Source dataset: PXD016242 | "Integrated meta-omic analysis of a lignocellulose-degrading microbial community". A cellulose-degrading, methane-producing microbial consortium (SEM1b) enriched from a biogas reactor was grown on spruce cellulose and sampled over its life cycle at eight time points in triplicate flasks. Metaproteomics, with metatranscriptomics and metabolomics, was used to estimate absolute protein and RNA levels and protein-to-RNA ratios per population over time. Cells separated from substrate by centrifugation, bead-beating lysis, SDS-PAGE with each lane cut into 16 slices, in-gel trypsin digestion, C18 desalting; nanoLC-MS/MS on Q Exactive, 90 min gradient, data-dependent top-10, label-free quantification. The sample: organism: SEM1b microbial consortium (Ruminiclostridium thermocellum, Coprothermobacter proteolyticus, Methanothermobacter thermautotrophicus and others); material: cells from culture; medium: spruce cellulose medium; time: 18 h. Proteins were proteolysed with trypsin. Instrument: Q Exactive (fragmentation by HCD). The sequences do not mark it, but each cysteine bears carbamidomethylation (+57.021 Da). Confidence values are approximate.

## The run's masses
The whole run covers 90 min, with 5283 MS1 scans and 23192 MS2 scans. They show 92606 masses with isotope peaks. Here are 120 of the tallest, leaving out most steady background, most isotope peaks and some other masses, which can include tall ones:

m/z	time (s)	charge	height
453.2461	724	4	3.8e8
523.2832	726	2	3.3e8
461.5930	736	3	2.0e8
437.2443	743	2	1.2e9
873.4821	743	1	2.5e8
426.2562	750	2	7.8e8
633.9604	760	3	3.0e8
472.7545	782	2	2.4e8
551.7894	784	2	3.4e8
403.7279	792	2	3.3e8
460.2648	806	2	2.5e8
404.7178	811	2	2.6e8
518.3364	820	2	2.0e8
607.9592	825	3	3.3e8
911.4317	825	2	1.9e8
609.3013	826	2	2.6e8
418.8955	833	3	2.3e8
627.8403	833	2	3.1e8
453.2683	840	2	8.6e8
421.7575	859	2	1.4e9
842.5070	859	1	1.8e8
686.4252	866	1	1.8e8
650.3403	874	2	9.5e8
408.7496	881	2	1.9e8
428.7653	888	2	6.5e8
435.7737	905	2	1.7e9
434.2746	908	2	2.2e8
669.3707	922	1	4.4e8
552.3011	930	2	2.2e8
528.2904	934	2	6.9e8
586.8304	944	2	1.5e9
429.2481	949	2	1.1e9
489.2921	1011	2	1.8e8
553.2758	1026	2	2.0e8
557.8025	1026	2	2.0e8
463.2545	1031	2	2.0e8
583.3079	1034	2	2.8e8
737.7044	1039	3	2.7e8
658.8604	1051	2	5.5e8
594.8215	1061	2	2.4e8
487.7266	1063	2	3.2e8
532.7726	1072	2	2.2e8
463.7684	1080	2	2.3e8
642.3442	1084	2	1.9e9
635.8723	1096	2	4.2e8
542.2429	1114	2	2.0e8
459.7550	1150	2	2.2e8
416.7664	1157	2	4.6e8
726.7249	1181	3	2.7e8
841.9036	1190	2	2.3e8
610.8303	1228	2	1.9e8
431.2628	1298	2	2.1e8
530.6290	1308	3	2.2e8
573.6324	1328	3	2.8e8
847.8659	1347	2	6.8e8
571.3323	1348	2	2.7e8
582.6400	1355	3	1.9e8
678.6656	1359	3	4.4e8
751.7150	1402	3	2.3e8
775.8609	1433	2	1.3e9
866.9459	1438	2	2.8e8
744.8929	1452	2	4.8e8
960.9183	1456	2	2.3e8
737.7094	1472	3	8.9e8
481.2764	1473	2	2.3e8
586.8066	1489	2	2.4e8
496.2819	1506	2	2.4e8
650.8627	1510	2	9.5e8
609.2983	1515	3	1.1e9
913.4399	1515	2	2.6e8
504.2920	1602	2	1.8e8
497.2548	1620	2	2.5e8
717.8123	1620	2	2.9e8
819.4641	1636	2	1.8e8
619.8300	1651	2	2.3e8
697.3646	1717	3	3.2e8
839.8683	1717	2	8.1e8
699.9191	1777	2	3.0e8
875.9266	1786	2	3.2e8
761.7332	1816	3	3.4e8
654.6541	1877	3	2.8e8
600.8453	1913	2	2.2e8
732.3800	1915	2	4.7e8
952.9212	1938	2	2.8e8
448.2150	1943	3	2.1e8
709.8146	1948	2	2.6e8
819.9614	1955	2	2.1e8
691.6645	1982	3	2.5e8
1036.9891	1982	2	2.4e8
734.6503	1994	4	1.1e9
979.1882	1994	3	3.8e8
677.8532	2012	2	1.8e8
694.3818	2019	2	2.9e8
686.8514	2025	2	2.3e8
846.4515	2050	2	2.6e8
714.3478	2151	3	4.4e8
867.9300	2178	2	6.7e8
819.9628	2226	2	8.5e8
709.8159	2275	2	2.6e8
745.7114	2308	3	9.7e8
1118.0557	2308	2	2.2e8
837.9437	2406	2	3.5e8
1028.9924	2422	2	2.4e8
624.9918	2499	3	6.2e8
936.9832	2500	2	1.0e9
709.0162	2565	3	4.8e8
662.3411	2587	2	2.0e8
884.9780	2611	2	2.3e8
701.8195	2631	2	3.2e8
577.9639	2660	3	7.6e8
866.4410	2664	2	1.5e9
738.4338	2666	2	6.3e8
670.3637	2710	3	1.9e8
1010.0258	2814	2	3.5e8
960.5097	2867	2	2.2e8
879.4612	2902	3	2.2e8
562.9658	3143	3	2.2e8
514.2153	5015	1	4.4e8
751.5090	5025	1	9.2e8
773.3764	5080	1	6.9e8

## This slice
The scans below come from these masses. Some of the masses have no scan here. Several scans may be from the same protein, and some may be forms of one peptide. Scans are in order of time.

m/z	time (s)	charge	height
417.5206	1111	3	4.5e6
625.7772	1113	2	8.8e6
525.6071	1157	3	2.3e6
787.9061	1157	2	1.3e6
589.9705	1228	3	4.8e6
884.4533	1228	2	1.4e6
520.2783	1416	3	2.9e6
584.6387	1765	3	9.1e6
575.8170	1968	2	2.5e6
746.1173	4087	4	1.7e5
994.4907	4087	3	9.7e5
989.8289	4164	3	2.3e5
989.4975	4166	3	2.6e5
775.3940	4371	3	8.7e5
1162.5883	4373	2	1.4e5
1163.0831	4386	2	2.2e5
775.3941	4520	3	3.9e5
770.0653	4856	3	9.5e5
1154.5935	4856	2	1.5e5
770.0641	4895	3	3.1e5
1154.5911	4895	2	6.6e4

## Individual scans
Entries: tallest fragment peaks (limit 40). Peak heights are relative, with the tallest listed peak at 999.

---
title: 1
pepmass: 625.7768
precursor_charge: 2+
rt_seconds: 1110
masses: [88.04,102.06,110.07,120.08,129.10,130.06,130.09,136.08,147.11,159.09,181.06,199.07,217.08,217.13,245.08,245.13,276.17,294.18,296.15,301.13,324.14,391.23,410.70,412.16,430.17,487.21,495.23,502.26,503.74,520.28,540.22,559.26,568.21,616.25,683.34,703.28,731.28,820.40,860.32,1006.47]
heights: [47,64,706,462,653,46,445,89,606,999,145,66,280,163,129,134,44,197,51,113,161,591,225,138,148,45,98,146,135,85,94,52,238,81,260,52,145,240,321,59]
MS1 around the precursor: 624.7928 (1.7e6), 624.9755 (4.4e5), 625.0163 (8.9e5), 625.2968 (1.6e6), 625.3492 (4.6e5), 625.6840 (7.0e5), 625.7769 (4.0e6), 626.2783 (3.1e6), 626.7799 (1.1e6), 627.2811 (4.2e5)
Top candidate: DEWHYEPFK
Assignment confidence: 99%
From: Succinyl-diaminopimelate desuccinylase (COPRO5265_1515, B5Y693, Coprothermobacter proteolyticus)
Assignments: [(88.04, "a1"), (102.06, "Imm-E"), (110.07, "Imm-H"), (120.08, "Imm-F"), (129.10, "y1-H2O"), (130.09, "y1-NH3"), (136.08, "Imm-Y"), (147.11, "y1"), (159.09, "Imm-W"), (217.08, "a2"), (217.13, "int. PF-CO"), (245.08, "b2"), (245.13, "int. PF"), (276.17, "y2-H2O"), (294.18, "y2"), (296.15, "int. WH-CO"), (301.13, "int. HY"), (324.14, "int. WH"), (391.23, "y3"), (410.70, "y6²⁺"), (412.16, "int. HYE-H2O"), (430.17, "int. HYE"), (487.21, "int. WHY"), (495.23, "y7-NH3²⁺"), (502.26, "y4-H2O"), (503.74, "y7²⁺"), (520.28, "y4"), (540.22, "a4"), (559.26, "y8-H2O²⁺"), (568.21, "b4"), (616.25, "int. EWHY"), (683.34, "y5"), (703.28, "a5"), (731.28, "b5"), (820.40, "y6"), (860.32, "b6"), (1006.47, "y7")]

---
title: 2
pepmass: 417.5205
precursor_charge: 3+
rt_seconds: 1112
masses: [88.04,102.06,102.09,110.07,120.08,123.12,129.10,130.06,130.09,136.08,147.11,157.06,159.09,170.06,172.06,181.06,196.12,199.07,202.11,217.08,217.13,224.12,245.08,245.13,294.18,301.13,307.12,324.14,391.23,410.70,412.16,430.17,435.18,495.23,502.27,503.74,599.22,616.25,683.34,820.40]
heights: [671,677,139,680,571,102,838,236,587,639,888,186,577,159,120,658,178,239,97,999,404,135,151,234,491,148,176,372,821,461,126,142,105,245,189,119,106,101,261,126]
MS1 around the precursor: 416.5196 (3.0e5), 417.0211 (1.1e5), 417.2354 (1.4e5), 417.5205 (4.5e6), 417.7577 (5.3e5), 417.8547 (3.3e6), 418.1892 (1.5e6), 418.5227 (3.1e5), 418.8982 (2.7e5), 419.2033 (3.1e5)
The same neutral mass as scan 1, in a different charge state and at about the same time. Recurring here: scan 1's b2, y1, y2, y3, y5, y6, y6²⁺ and y7²⁺.
Top candidate: DEWHYEPFK
Assignment confidence: 99%
From: Succinyl-diaminopimelate desuccinylase (COPRO5265_1515, B5Y693, Coprothermobacter proteolyticus)
Assignments: [(88.04, "a1"), (102.06, "Imm-E"), (110.07, "Imm-H"), (120.08, "Imm-F"), (129.10, "y1-H2O"), (130.09, "y1-NH3"), (136.08, "Imm-Y"), (147.11, "y1"), (159.09, "Imm-W"), (196.12, "y3²⁺"), (217.08, "a2"), (217.13, "int. PF-CO"), (245.08, "b2"), (245.13, "int. PF"), (294.18, "y2"), (301.13, "int. HY"), (324.14, "int. WH"), (391.23, "y3"), (410.70, "y6²⁺"), (412.16, "int. HYE-H2O"), (430.17, "int. HYE"), (495.23, "y7-NH3²⁺"), (502.27, "y4-H2O"), (503.74, "y7²⁺"), (616.25, "int. EWHY"), (683.34, "y5"), (820.40, "y6")]

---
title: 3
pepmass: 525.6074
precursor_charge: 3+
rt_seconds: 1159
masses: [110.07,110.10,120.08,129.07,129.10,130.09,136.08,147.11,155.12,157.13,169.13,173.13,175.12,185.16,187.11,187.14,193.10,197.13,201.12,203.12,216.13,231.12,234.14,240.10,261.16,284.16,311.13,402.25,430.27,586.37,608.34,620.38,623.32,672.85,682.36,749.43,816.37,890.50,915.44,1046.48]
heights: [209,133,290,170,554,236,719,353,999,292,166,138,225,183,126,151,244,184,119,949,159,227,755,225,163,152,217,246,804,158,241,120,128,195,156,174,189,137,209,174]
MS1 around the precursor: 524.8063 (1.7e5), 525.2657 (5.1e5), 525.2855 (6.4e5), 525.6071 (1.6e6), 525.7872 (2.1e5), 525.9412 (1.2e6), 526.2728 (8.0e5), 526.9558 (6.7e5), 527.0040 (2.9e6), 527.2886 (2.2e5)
Top candidate: VMVM[Oxidation]AHFDVVPVSK
Assignment confidence: 99%
From: Succinyl-diaminopimelate desuccinylase (COPRO5265_1515, B5Y693, Coprothermobacter proteolyticus)
Assignments: [(110.07, "Imm-H"), (120.08, "Imm-F"), (129.10, "y1-H2O"), (130.09, "y1-NH3"), (147.11, "y1"), (169.13, "int. VP-CO"), (187.11, "int. VS"), (197.13, "int. VP"), (203.12, "a2"), (216.13, "y2-H2O"), (231.12, "b2"), (234.14, "y2"), (284.16, "int. PVS"), (430.27, "y4"), (623.32, "y11²⁺"), (672.85, "y12²⁺"), (890.50, "y8"), (1046.48, "b9")]

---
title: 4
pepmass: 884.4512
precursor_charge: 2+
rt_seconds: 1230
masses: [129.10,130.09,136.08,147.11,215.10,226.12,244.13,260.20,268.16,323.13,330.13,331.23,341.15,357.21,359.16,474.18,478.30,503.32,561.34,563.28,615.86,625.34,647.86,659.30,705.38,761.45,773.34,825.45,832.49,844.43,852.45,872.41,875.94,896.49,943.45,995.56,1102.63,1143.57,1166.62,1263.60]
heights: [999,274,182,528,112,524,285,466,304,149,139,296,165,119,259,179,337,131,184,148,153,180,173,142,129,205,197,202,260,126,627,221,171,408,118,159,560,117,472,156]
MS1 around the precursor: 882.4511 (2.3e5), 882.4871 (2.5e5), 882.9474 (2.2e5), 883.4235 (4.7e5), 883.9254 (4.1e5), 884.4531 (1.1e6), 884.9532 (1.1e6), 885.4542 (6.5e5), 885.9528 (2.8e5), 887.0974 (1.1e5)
Top candidate: GSVDDKGNVASLM[Oxidation]FALK
Assignment confidence: 99%
From: Succinyl-diaminopimelate desuccinylase (COPRO5265_1515, B5Y693, Coprothermobacter proteolyticus)
Assignments: [(129.10, "y1-H2O"), (130.09, "y1-NH3"), (147.11, "y1"), (215.10, "int. VD"), (226.12, "b3-H2O"), (244.13, "b3"), (260.20, "y2"), (330.13, "int. VDD"), (331.23, "y3"), (341.15, "b4-H2O"), (359.16, "b4"), (474.18, "b5"), (478.30, "y4"), (561.34, "y5-CH4SO"), (563.28, "b12-H2O²⁺"), (615.86, "y12-CH4SO²⁺"), (625.34, "y5"), (647.86, "y12²⁺"), (659.30, "b7"), (705.38, "y13²⁺"), (761.45, "y7-CH4SO"), (773.34, "b8"), (825.45, "y7"), (832.49, "y8-CH4SO"), (852.45, "precursor-CH4SO²⁺"), (872.41, "b9"), (875.94, "precursor-NH3²⁺"), (896.49, "y8"), (943.45, "b10"), (995.56, "y9"), (1102.63, "y11-CH4SO"), (1143.57, "b12"), (1166.62, "y11")]

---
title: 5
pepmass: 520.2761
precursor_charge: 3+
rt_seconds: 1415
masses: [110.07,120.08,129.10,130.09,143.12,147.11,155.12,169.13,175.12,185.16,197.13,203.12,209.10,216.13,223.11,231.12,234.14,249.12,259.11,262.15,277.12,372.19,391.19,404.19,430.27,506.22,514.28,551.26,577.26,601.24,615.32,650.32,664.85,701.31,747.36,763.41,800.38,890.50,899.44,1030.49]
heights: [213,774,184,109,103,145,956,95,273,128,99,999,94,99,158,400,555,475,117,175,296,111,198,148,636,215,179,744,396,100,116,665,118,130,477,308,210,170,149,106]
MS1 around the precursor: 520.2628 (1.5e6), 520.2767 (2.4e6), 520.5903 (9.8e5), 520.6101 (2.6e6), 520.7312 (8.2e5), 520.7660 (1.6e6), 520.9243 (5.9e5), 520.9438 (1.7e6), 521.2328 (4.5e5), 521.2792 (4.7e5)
Compared with scan 3, the neutral mass is about 15.99 Da lighter. The peaks in common include scan 3's b2, y1, y2, y4 and y8. Shifted by that mass, divided by the ion's charge: that scan's b9 to 1030.49, y11²⁺ to 615.32, y12²⁺ to 664.85.
Top candidate: VMVMAHFDVVPVSK
Assignment confidence: 99%
From: Succinyl-diaminopimelate desuccinylase (COPRO5265_1515, B5Y693, Coprothermobacter proteolyticus)
Assignments: [(110.07, "Imm-H"), (120.08, "Imm-F"), (129.10, "y1-H2O"), (130.09, "y1-NH3"), (147.11, "y1"), (203.12, "a2"), (216.13, "y2-H2O"), (231.12, "b2"), (234.14, "y2"), (430.27, "y4"), (514.28, "y9²⁺"), (615.32, "y11²⁺"), (664.85, "y12²⁺"), (890.50, "y8"), (1030.49, "b9")]

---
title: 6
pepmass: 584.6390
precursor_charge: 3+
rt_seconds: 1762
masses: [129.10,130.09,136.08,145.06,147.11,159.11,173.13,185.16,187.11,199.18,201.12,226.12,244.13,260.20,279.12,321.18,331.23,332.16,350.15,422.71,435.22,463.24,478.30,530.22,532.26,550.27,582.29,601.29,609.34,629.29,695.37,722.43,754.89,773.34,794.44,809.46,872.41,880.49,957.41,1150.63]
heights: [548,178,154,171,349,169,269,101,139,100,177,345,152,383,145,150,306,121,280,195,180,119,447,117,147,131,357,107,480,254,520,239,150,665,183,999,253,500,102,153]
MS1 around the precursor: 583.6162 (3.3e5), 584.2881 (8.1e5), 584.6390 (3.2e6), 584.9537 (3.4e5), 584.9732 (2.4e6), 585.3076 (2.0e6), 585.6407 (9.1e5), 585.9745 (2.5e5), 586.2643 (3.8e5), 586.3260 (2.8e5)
Relative to scan 4, the neutral mass is about 15.99 Da lighter. Shared peaks include that scan's b3, b8, b9, y1, y2, y3 and y4. Moved by the same mass: scan 4's y5 to 609.34, y7 to 809.46, y8 to 880.49, y11 to 1150.63.
Top candidate: GSVDDKGNVASLMFALK
Assignment confidence: 99%
From: Succinyl-diaminopimelate desuccinylase (COPRO5265_1515, B5Y693, Coprothermobacter proteolyticus)
Assignments: [(129.10, "y1-H2O"), (130.09, "y1-NH3"), (145.06, "b2"), (147.11, "y1"), (159.11, "int. SV-CO"), (173.13, "int. SL-CO"), (187.11, "int. SV"), (201.12, "int. SL"), (226.12, "b3-H2O"), (244.13, "b3"), (260.20, "y2"), (279.12, "int. MF"), (331.23, "y3"), (332.16, "int. SLM"), (350.15, "int. MFA"), (463.24, "int. LMFA"), (478.30, "y4"), (609.34, "y5"), (629.29, "b13-NH3²⁺"), (722.43, "y6"), (754.89, "y14²⁺"), (773.34, "b8"), (809.46, "y7"), (872.41, "b9"), (880.49, "y8"), (1150.63, "y11")]
Likely also present: YAFM[Oxidation]GGSNLVIFNSSK (3+, m/z 584.29): y3 321.18, y4 435.22, y5 582.29, y6 695.37, y7 794.44, b9 957.41

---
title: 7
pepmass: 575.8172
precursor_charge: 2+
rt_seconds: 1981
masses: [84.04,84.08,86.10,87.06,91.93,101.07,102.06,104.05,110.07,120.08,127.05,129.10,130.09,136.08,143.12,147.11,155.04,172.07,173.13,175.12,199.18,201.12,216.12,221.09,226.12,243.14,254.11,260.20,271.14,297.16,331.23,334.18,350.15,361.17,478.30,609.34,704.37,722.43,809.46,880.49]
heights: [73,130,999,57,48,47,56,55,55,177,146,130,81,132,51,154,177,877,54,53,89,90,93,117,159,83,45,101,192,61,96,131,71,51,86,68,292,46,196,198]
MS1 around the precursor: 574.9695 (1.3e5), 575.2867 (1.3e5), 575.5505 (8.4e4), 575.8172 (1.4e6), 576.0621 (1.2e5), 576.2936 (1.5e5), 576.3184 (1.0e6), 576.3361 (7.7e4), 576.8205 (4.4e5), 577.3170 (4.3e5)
Against scan 6, the neutral mass is about 601.28 Da lighter. The peaks in common include scan 6's y1, y2, y3, y4, y5, y6, y7 and y8. Shifted by that mass: that scan's b8 to 172.07 (b2 here), b9 to 271.14 (b3 here).
Top candidate: GNVASLMFALK
Assignment confidence: 99%
From: Succinyl-diaminopimelate desuccinylase (COPRO5265_1515, B5Y693, Coprothermobacter proteolyticus)
Assignments: [(84.08, "Imm-K-NH3"), (86.10, "Imm-L/I"), (87.06, "Imm-N"), (104.05, "Imm-M"), (120.08, "Imm-F"), (129.10, "y1-H2O"), (130.09, "y1-NH3"), (147.11, "y1"), (155.04, "b2-NH3"), (172.07, "b2"), (173.13, "int. SL-CO"), (201.12, "int. SL"), (243.14, "a3"), (254.11, "b3-NH3"), (260.20, "y2"), (271.14, "b3"), (331.23, "y3"), (350.15, "int. MFA"), (478.30, "y4"), (609.34, "y5"), (722.43, "y6"), (809.46, "y7"), (880.49, "y8")]

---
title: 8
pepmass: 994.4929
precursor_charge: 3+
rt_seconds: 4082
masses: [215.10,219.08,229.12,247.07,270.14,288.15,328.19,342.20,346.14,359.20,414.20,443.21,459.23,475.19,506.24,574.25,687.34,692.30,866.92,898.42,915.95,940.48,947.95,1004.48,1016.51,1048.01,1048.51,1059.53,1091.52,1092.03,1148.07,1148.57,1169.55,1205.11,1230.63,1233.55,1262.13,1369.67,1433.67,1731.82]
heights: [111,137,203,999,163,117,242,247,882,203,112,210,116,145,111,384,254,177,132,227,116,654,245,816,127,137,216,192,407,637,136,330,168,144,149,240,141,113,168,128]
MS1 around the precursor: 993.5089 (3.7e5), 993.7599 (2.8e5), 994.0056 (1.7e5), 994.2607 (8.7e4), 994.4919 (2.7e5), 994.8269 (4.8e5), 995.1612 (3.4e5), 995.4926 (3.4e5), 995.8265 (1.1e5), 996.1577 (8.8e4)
Top candidate: MDVLDLLSSLVSFQTVNDPSKGEM[Oxidation]PSR
Assignment confidence: 99%
From: Succinyl-diaminopimelate desuccinylase (COPRO5265_1515, B5Y693, Coprothermobacter proteolyticus)
Assignments: [(215.10, "int. DV"), (219.08, "a2"), (229.12, "int. LD"), (247.07, "b2"), (270.14, "int. LSS-H2O"), (288.15, "int. LSS"), (328.19, "int. DVL"), (342.20, "int. LDL"), (346.14, "b3"), (359.20, "y3"), (443.21, "int. DVLD"), (459.23, "b4"), (506.24, "y4"), (574.25, "b5"), (687.34, "b6"), (692.30, "y6"), (898.42, "y16²⁺"), (915.95, "y17-CH4SO²⁺"), (940.48, "y9-CH4SO"), (947.95, "y17²⁺"), (1004.48, "y9"), (1048.01, "y19²⁺"), (1048.51, "y19²⁺+i"), (1059.53, "y20-CH4SO²⁺"), (1091.52, "y20²⁺"), (1092.03, "y20²⁺+i"), (1148.07, "y21²⁺"), (1148.57, "y21²⁺+i"), (1169.55, "y11-CH4SO"), (1233.55, "y11"), (1262.13, "y23²⁺"), (1369.67, "y13-CH4SO"), (1433.67, "y13"), (1731.82, "y16-CH4SO")]

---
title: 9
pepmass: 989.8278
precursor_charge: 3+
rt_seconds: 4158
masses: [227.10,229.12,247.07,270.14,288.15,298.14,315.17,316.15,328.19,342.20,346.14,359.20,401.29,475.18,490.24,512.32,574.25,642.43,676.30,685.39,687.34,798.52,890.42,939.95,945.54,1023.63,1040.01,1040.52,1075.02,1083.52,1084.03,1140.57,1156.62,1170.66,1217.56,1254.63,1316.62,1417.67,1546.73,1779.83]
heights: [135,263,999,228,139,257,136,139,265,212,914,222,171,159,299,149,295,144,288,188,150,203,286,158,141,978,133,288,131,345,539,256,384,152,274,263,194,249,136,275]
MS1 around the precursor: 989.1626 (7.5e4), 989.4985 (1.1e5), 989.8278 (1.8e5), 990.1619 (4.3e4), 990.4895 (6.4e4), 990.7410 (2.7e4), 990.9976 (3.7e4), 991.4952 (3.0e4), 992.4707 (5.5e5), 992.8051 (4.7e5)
Top candidate: MDVLDLLSSLVSFQTVNDPSKGEMPSR via the M+2 peak
Assignment confidence: 99%
From: Succinyl-diaminopimelate desuccinylase (COPRO5265_1515, B5Y693, Coprothermobacter proteolyticus)
Assignments: [(229.12, "int. LD"), (247.07, "b2"), (270.14, "int. LSS-H2O"), (288.15, "int. LSS"), (315.17, "int. TVN"), (328.19, "int. DVL"), (342.20, "int. LDL"), (346.14, "b3"), (359.20, "y3"), (490.24, "y4"), (574.25, "b5"), (676.30, "y6"), (687.34, "b6"), (890.42, "y16²⁺"), (939.95, "y17²⁺"), (1040.01, "y19²⁺"), (1040.52, "y19²⁺+i"), (1075.02, "y20-NH3²⁺"), (1083.52, "y20²⁺"), (1084.03, "y20²⁺+i"), (1217.56, "y11"), (1316.62, "y12"), (1417.67, "y13"), (1779.83, "y16")]

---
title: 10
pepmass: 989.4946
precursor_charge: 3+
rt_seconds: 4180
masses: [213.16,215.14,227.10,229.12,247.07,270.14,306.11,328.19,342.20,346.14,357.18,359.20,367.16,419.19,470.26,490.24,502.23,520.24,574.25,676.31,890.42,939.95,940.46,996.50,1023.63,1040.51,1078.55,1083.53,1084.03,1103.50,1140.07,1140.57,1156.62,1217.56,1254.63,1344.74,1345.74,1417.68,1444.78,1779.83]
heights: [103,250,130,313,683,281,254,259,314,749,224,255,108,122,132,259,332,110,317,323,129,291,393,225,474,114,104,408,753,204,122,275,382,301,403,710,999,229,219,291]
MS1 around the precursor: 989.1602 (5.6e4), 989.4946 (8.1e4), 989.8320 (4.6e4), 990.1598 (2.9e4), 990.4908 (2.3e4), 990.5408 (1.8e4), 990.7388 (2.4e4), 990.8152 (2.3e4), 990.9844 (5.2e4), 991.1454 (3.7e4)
Top candidate: MDVLDLLSSLVSFQTVNDPSKGEMPSR via the M+1 peak
Assignment confidence: 99%
From: Succinyl-diaminopimelate desuccinylase (COPRO5265_1515, B5Y693, Coprothermobacter proteolyticus)
Assignments: [(247.07, "b2"), (328.19, "int. DVL"), (342.20, "int. LDL"), (346.14, "b3"), (359.20, "y3"), (490.24, "y4"), (574.25, "b5"), (676.31, "y6"), (890.42, "y16²⁺"), (939.95, "y17²⁺"), (940.46, "y17²⁺+i"), (996.50, "y18²⁺"), (1083.53, "y20²⁺"), (1084.03, "y20²⁺+i"), (1103.50, "y10"), (1140.07, "y21²⁺"), (1140.57, "y21²⁺+i"), (1217.56, "y11"), (1417.68, "y13"), (1779.83, "y16")]

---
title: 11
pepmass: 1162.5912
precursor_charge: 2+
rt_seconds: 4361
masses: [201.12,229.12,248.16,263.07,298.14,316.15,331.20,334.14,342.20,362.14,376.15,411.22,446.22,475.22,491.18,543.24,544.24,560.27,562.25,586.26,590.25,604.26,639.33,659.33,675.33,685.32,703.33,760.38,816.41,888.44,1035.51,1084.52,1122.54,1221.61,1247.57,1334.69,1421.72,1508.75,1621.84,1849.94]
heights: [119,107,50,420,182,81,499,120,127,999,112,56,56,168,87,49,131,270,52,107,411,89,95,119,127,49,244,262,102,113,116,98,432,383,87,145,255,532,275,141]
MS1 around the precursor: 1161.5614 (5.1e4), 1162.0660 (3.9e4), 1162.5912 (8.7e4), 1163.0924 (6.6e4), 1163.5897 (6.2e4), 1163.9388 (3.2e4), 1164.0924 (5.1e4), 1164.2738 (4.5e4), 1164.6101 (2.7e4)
Top candidate: M[Oxidation]DVLDLLSSLVSFQTVNDPSK
Assignment confidence: 99%
From: Succinyl-diaminopimelate desuccinylase (COPRO5265_1515, B5Y693, Coprothermobacter proteolyticus)
Assignments: [(201.12, "int. LS"), (229.12, "int. LD"), (263.07, "b2"), (298.14, "b3-CH4SO"), (331.20, "y3"), (334.14, "a3"), (342.20, "int. LDL"), (362.14, "b3"), (411.22, "b4-CH4SO"), (446.22, "y4"), (475.22, "b4"), (543.24, "y5-NH3"), (560.27, "y5"), (562.25, "a5"), (590.25, "b5"), (639.33, "b6-CH4SO"), (659.33, "y6"), (675.33, "a6"), (685.32, "b6-H2O"), (703.33, "b6"), (760.38, "y7"), (816.41, "b7"), (888.44, "y8"), (1035.51, "y9"), (1122.54, "y10"), (1221.61, "y11"), (1334.69, "y12"), (1421.72, "y13"), (1508.75, "y14"), (1621.84, "y15"), (1849.94, "y17")]

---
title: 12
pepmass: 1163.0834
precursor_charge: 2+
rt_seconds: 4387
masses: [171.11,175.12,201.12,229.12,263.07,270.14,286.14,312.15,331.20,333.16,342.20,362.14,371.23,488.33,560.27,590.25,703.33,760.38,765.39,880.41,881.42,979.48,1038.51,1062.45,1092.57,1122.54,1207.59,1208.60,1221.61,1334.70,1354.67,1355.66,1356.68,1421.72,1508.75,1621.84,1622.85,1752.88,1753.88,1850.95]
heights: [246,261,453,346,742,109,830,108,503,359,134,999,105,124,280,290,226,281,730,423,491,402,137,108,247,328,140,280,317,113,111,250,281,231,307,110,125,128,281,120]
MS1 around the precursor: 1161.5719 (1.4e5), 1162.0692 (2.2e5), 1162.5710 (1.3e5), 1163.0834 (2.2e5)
Top candidate: M[Oxidation]DVLDLLSSLVSFQTVNDPSK via the M+1 peak
Assignment confidence: 99%
From: Succinyl-diaminopimelate desuccinylase (COPRO5265_1515, B5Y693, Coprothermobacter proteolyticus)
Assignments: [(263.07, "b2"), (331.20, "y3"), (342.20, "int. LDL"), (362.14, "b3"), (560.27, "y5"), (590.25, "b5"), (703.33, "b6"), (760.38, "y7"), (1122.54, "y10"), (1221.61, "y11"), (1334.70, "y12"), (1421.72, "y13"), (1508.75, "y14"), (1621.84, "y15"), (1622.85, "y15+i")]

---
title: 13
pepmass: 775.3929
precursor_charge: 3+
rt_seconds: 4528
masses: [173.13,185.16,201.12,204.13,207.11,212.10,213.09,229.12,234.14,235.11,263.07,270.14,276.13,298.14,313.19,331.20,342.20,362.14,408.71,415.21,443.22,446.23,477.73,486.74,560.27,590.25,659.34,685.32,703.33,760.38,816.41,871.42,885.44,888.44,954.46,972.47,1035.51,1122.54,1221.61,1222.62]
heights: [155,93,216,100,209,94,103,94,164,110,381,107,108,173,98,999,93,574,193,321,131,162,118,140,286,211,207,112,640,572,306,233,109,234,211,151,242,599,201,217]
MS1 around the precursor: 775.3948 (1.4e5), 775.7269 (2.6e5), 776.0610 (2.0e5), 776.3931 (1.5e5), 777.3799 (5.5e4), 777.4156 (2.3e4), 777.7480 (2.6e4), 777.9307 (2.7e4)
The same neutral mass as scan 11, in a different charge state, but 3 min later. Recurring here: scan 11's y4, y5, y6, y7, y8, y9, y10 and y11.
Top candidate: M[Oxidation]DVLDLLSSLVSFQTVNDPSK
Assignment confidence: 99%
From: Succinyl-diaminopimelate desuccinylase (COPRO5265_1515, B5Y693, Coprothermobacter proteolyticus)
Assignments: [(173.13, "int. LS-CO"), (201.12, "int. LS"), (207.11, "int. SF-CO"), (213.09, "int. DP"), (229.12, "int. LD"), (234.14, "y2"), (235.11, "int. SF"), (263.07, "b2"), (276.13, "int. FQ"), (298.14, "b3-CH4SO"), (313.19, "y3-H2O"), (331.20, "y3"), (342.20, "int. LDL"), (362.14, "b3"), (443.22, "int. QTVN"), (446.23, "y4"), (560.27, "y5"), (590.25, "b5"), (659.34, "y6"), (685.32, "b6-H2O"), (703.33, "b6"), (760.38, "y7"), (816.41, "b7"), (871.42, "y8-NH3"), (885.44, "b8-H2O"), (888.44, "y8"), (972.47, "b9-H2O"), (1035.51, "y9"), (1122.54, "y10"), (1221.61, "y11"), (1222.62, "y11+i")]

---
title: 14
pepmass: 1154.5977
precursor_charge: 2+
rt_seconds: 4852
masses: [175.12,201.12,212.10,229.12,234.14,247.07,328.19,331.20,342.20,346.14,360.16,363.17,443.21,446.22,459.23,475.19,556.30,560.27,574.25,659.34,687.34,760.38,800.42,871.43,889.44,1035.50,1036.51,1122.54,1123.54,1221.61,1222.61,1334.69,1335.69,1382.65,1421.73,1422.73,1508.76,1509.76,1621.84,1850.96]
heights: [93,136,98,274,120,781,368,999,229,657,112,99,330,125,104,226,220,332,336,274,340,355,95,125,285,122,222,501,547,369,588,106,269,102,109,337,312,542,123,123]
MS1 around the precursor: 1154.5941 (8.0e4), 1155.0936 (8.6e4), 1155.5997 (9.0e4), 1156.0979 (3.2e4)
Relative to scan 13, this peptide measures about 15.98 Da lighter. The peaks in common include that scan's y3, y4, y5, y6, y7, y9, y10 and y11. Shifted by that mass: scan 13's b7 to 800.42.
Top candidate: MDVLDLLSSLVSFQTVNDPSK
Assignment confidence: 90%
From: Succinyl-diaminopimelate desuccinylase (COPRO5265_1515, B5Y693, Coprothermobacter proteolyticus)
Assignments: [(201.12, "int. LS"), (229.12, "int. LD"), (234.14, "y2"), (247.07, "b2"), (328.19, "int. DVL"), (331.20, "y3"), (342.20, "int. LDL"), (346.14, "b3"), (363.17, "int. SFQ"), (443.21, "int. DVLD"), (446.22, "y4"), (459.23, "b4"), (560.27, "y5"), (574.25, "b5"), (659.34, "y6"), (687.34, "b6"), (760.38, "y7"), (800.42, "b7"), (1035.50, "y9"), (1122.54, "y10"), (1123.54, "y10+i"), (1221.61, "y11"), (1334.69, "y12"), (1421.73, "y13"), (1508.76, "y14"), (1509.76, "y14+i"), (1621.84, "y15")]

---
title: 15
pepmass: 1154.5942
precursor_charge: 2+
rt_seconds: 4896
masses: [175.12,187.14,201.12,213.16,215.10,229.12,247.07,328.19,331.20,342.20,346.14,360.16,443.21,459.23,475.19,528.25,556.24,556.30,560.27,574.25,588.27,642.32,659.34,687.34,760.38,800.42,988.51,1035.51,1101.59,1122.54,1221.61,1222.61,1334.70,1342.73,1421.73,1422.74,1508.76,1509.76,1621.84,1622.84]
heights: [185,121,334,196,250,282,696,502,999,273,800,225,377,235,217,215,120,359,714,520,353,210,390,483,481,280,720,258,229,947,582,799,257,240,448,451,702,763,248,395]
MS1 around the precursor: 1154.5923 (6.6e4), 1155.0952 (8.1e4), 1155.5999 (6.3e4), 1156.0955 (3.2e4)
The same precursor as scan 14. The peaks in common include scan 14's y7, y9, y10, y11, y12, y13, y14 and y15.
Top candidate: MDVLDLLSSLVSFQTVNDPSK
Assignment confidence: 99%
From: Succinyl-diaminopimelate desuccinylase (COPRO5265_1515, B5Y693, Coprothermobacter proteolyticus)
Assignments: [(201.12, "int. LS"), (213.16, "int. VL"), (215.10, "int. DV"), (229.12, "int. LD"), (247.07, "b2"), (328.19, "int. DVL"), (331.20, "y3"), (342.20, "int. LDL"), (346.14, "b3"), (443.21, "int. DVLD"), (459.23, "b4"), (556.24, "b5-H2O"), (560.27, "y5"), (574.25, "b5"), (642.32, "y6-NH3"), (659.34, "y6"), (687.34, "b6"), (760.38, "y7"), (800.42, "b7"), (1035.51, "y9"), (1122.54, "y10"), (1221.61, "y11"), (1222.61, "y11+i"), (1334.70, "y12"), (1421.73, "y13"), (1422.74, "y13+i"), (1508.76, "y14"), (1509.76, "y14+i"), (1621.84, "y15"), (1622.84, "y15+i")]

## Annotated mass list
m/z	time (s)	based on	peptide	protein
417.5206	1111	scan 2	DEWHYEPFK	Succinyl-diaminopimelate desuccinylase (B5Y693)
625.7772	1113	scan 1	DEWHYEPFK	Succinyl-diaminopimelate desuccinylase (B5Y693)
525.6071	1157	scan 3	VMVM[Oxidation]AHFDVVPVSK	Succinyl-diaminopimelate desuccinylase (B5Y693)
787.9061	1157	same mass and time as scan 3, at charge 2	VMVM[Oxidation]AHFDVVPVSK	Succinyl-diaminopimelate desuccinylase (B5Y693)
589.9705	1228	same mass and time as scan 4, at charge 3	GSVDDKGNVASLM[Oxidation]FALK	Succinyl-diaminopimelate desuccinylase (B5Y693)
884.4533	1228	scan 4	GSVDDKGNVASLM[Oxidation]FALK	Succinyl-diaminopimelate desuccinylase (B5Y693)
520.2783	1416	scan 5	VMVMAHFDVVPVSK	Succinyl-diaminopimelate desuccinylase (B5Y693)
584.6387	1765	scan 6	GSVDDKGNVASLMFALK	Succinyl-diaminopimelate desuccinylase (B5Y693)
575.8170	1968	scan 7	GNVASLMFALK	Succinyl-diaminopimelate desuccinylase (B5Y693)
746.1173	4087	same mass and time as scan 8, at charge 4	MDVLDLLSSLVSFQTVNDPSKGEM[Oxidation]PSR	Succinyl-diaminopimelate desuccinylase (B5Y693)
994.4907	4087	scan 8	MDVLDLLSSLVSFQTVNDPSKGEM[Oxidation]PSR	Succinyl-diaminopimelate desuccinylase (B5Y693)
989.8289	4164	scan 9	MDVLDLLSSLVSFQTVNDPSKGEMPSR via the M+2 peak	Succinyl-diaminopimelate desuccinylase (B5Y693)
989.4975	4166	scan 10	MDVLDLLSSLVSFQTVNDPSKGEMPSR via the M+1 peak	Succinyl-diaminopimelate desuccinylase (B5Y693)
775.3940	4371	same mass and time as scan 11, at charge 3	M[Oxidation]DVLDLLSSLVSFQTVNDPSK	Succinyl-diaminopimelate desuccinylase (B5Y693)
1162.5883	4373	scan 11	M[Oxidation]DVLDLLSSLVSFQTVNDPSK	Succinyl-diaminopimelate desuccinylase (B5Y693)
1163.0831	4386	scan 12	M[Oxidation]DVLDLLSSLVSFQTVNDPSK via the M+1 peak	Succinyl-diaminopimelate desuccinylase (B5Y693)
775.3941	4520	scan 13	M[Oxidation]DVLDLLSSLVSFQTVNDPSK	Succinyl-diaminopimelate desuccinylase (B5Y693)
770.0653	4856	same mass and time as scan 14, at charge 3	MDVLDLLSSLVSFQTVNDPSK	Succinyl-diaminopimelate desuccinylase (B5Y693)
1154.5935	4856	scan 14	MDVLDLLSSLVSFQTVNDPSK	Succinyl-diaminopimelate desuccinylase (B5Y693)
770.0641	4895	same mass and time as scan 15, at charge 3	MDVLDLLSSLVSFQTVNDPSK	Succinyl-diaminopimelate desuccinylase (B5Y693)
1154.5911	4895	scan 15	MDVLDLLSSLVSFQTVNDPSK	Succinyl-diaminopimelate desuccinylase (B5Y693)

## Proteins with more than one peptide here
- Scans 1, 2, 3, 4, 5, 6, 7, 8, 9, 10, 11, 12, 13, 14 and 15: 6 peptides of Succinyl-diaminopimelate desuccinylase (COPRO5265_1515, B5Y693, Coprothermobacter proteolyticus). These scans cover residues 1-27, 66-88 and 100-116 of its 441 residues.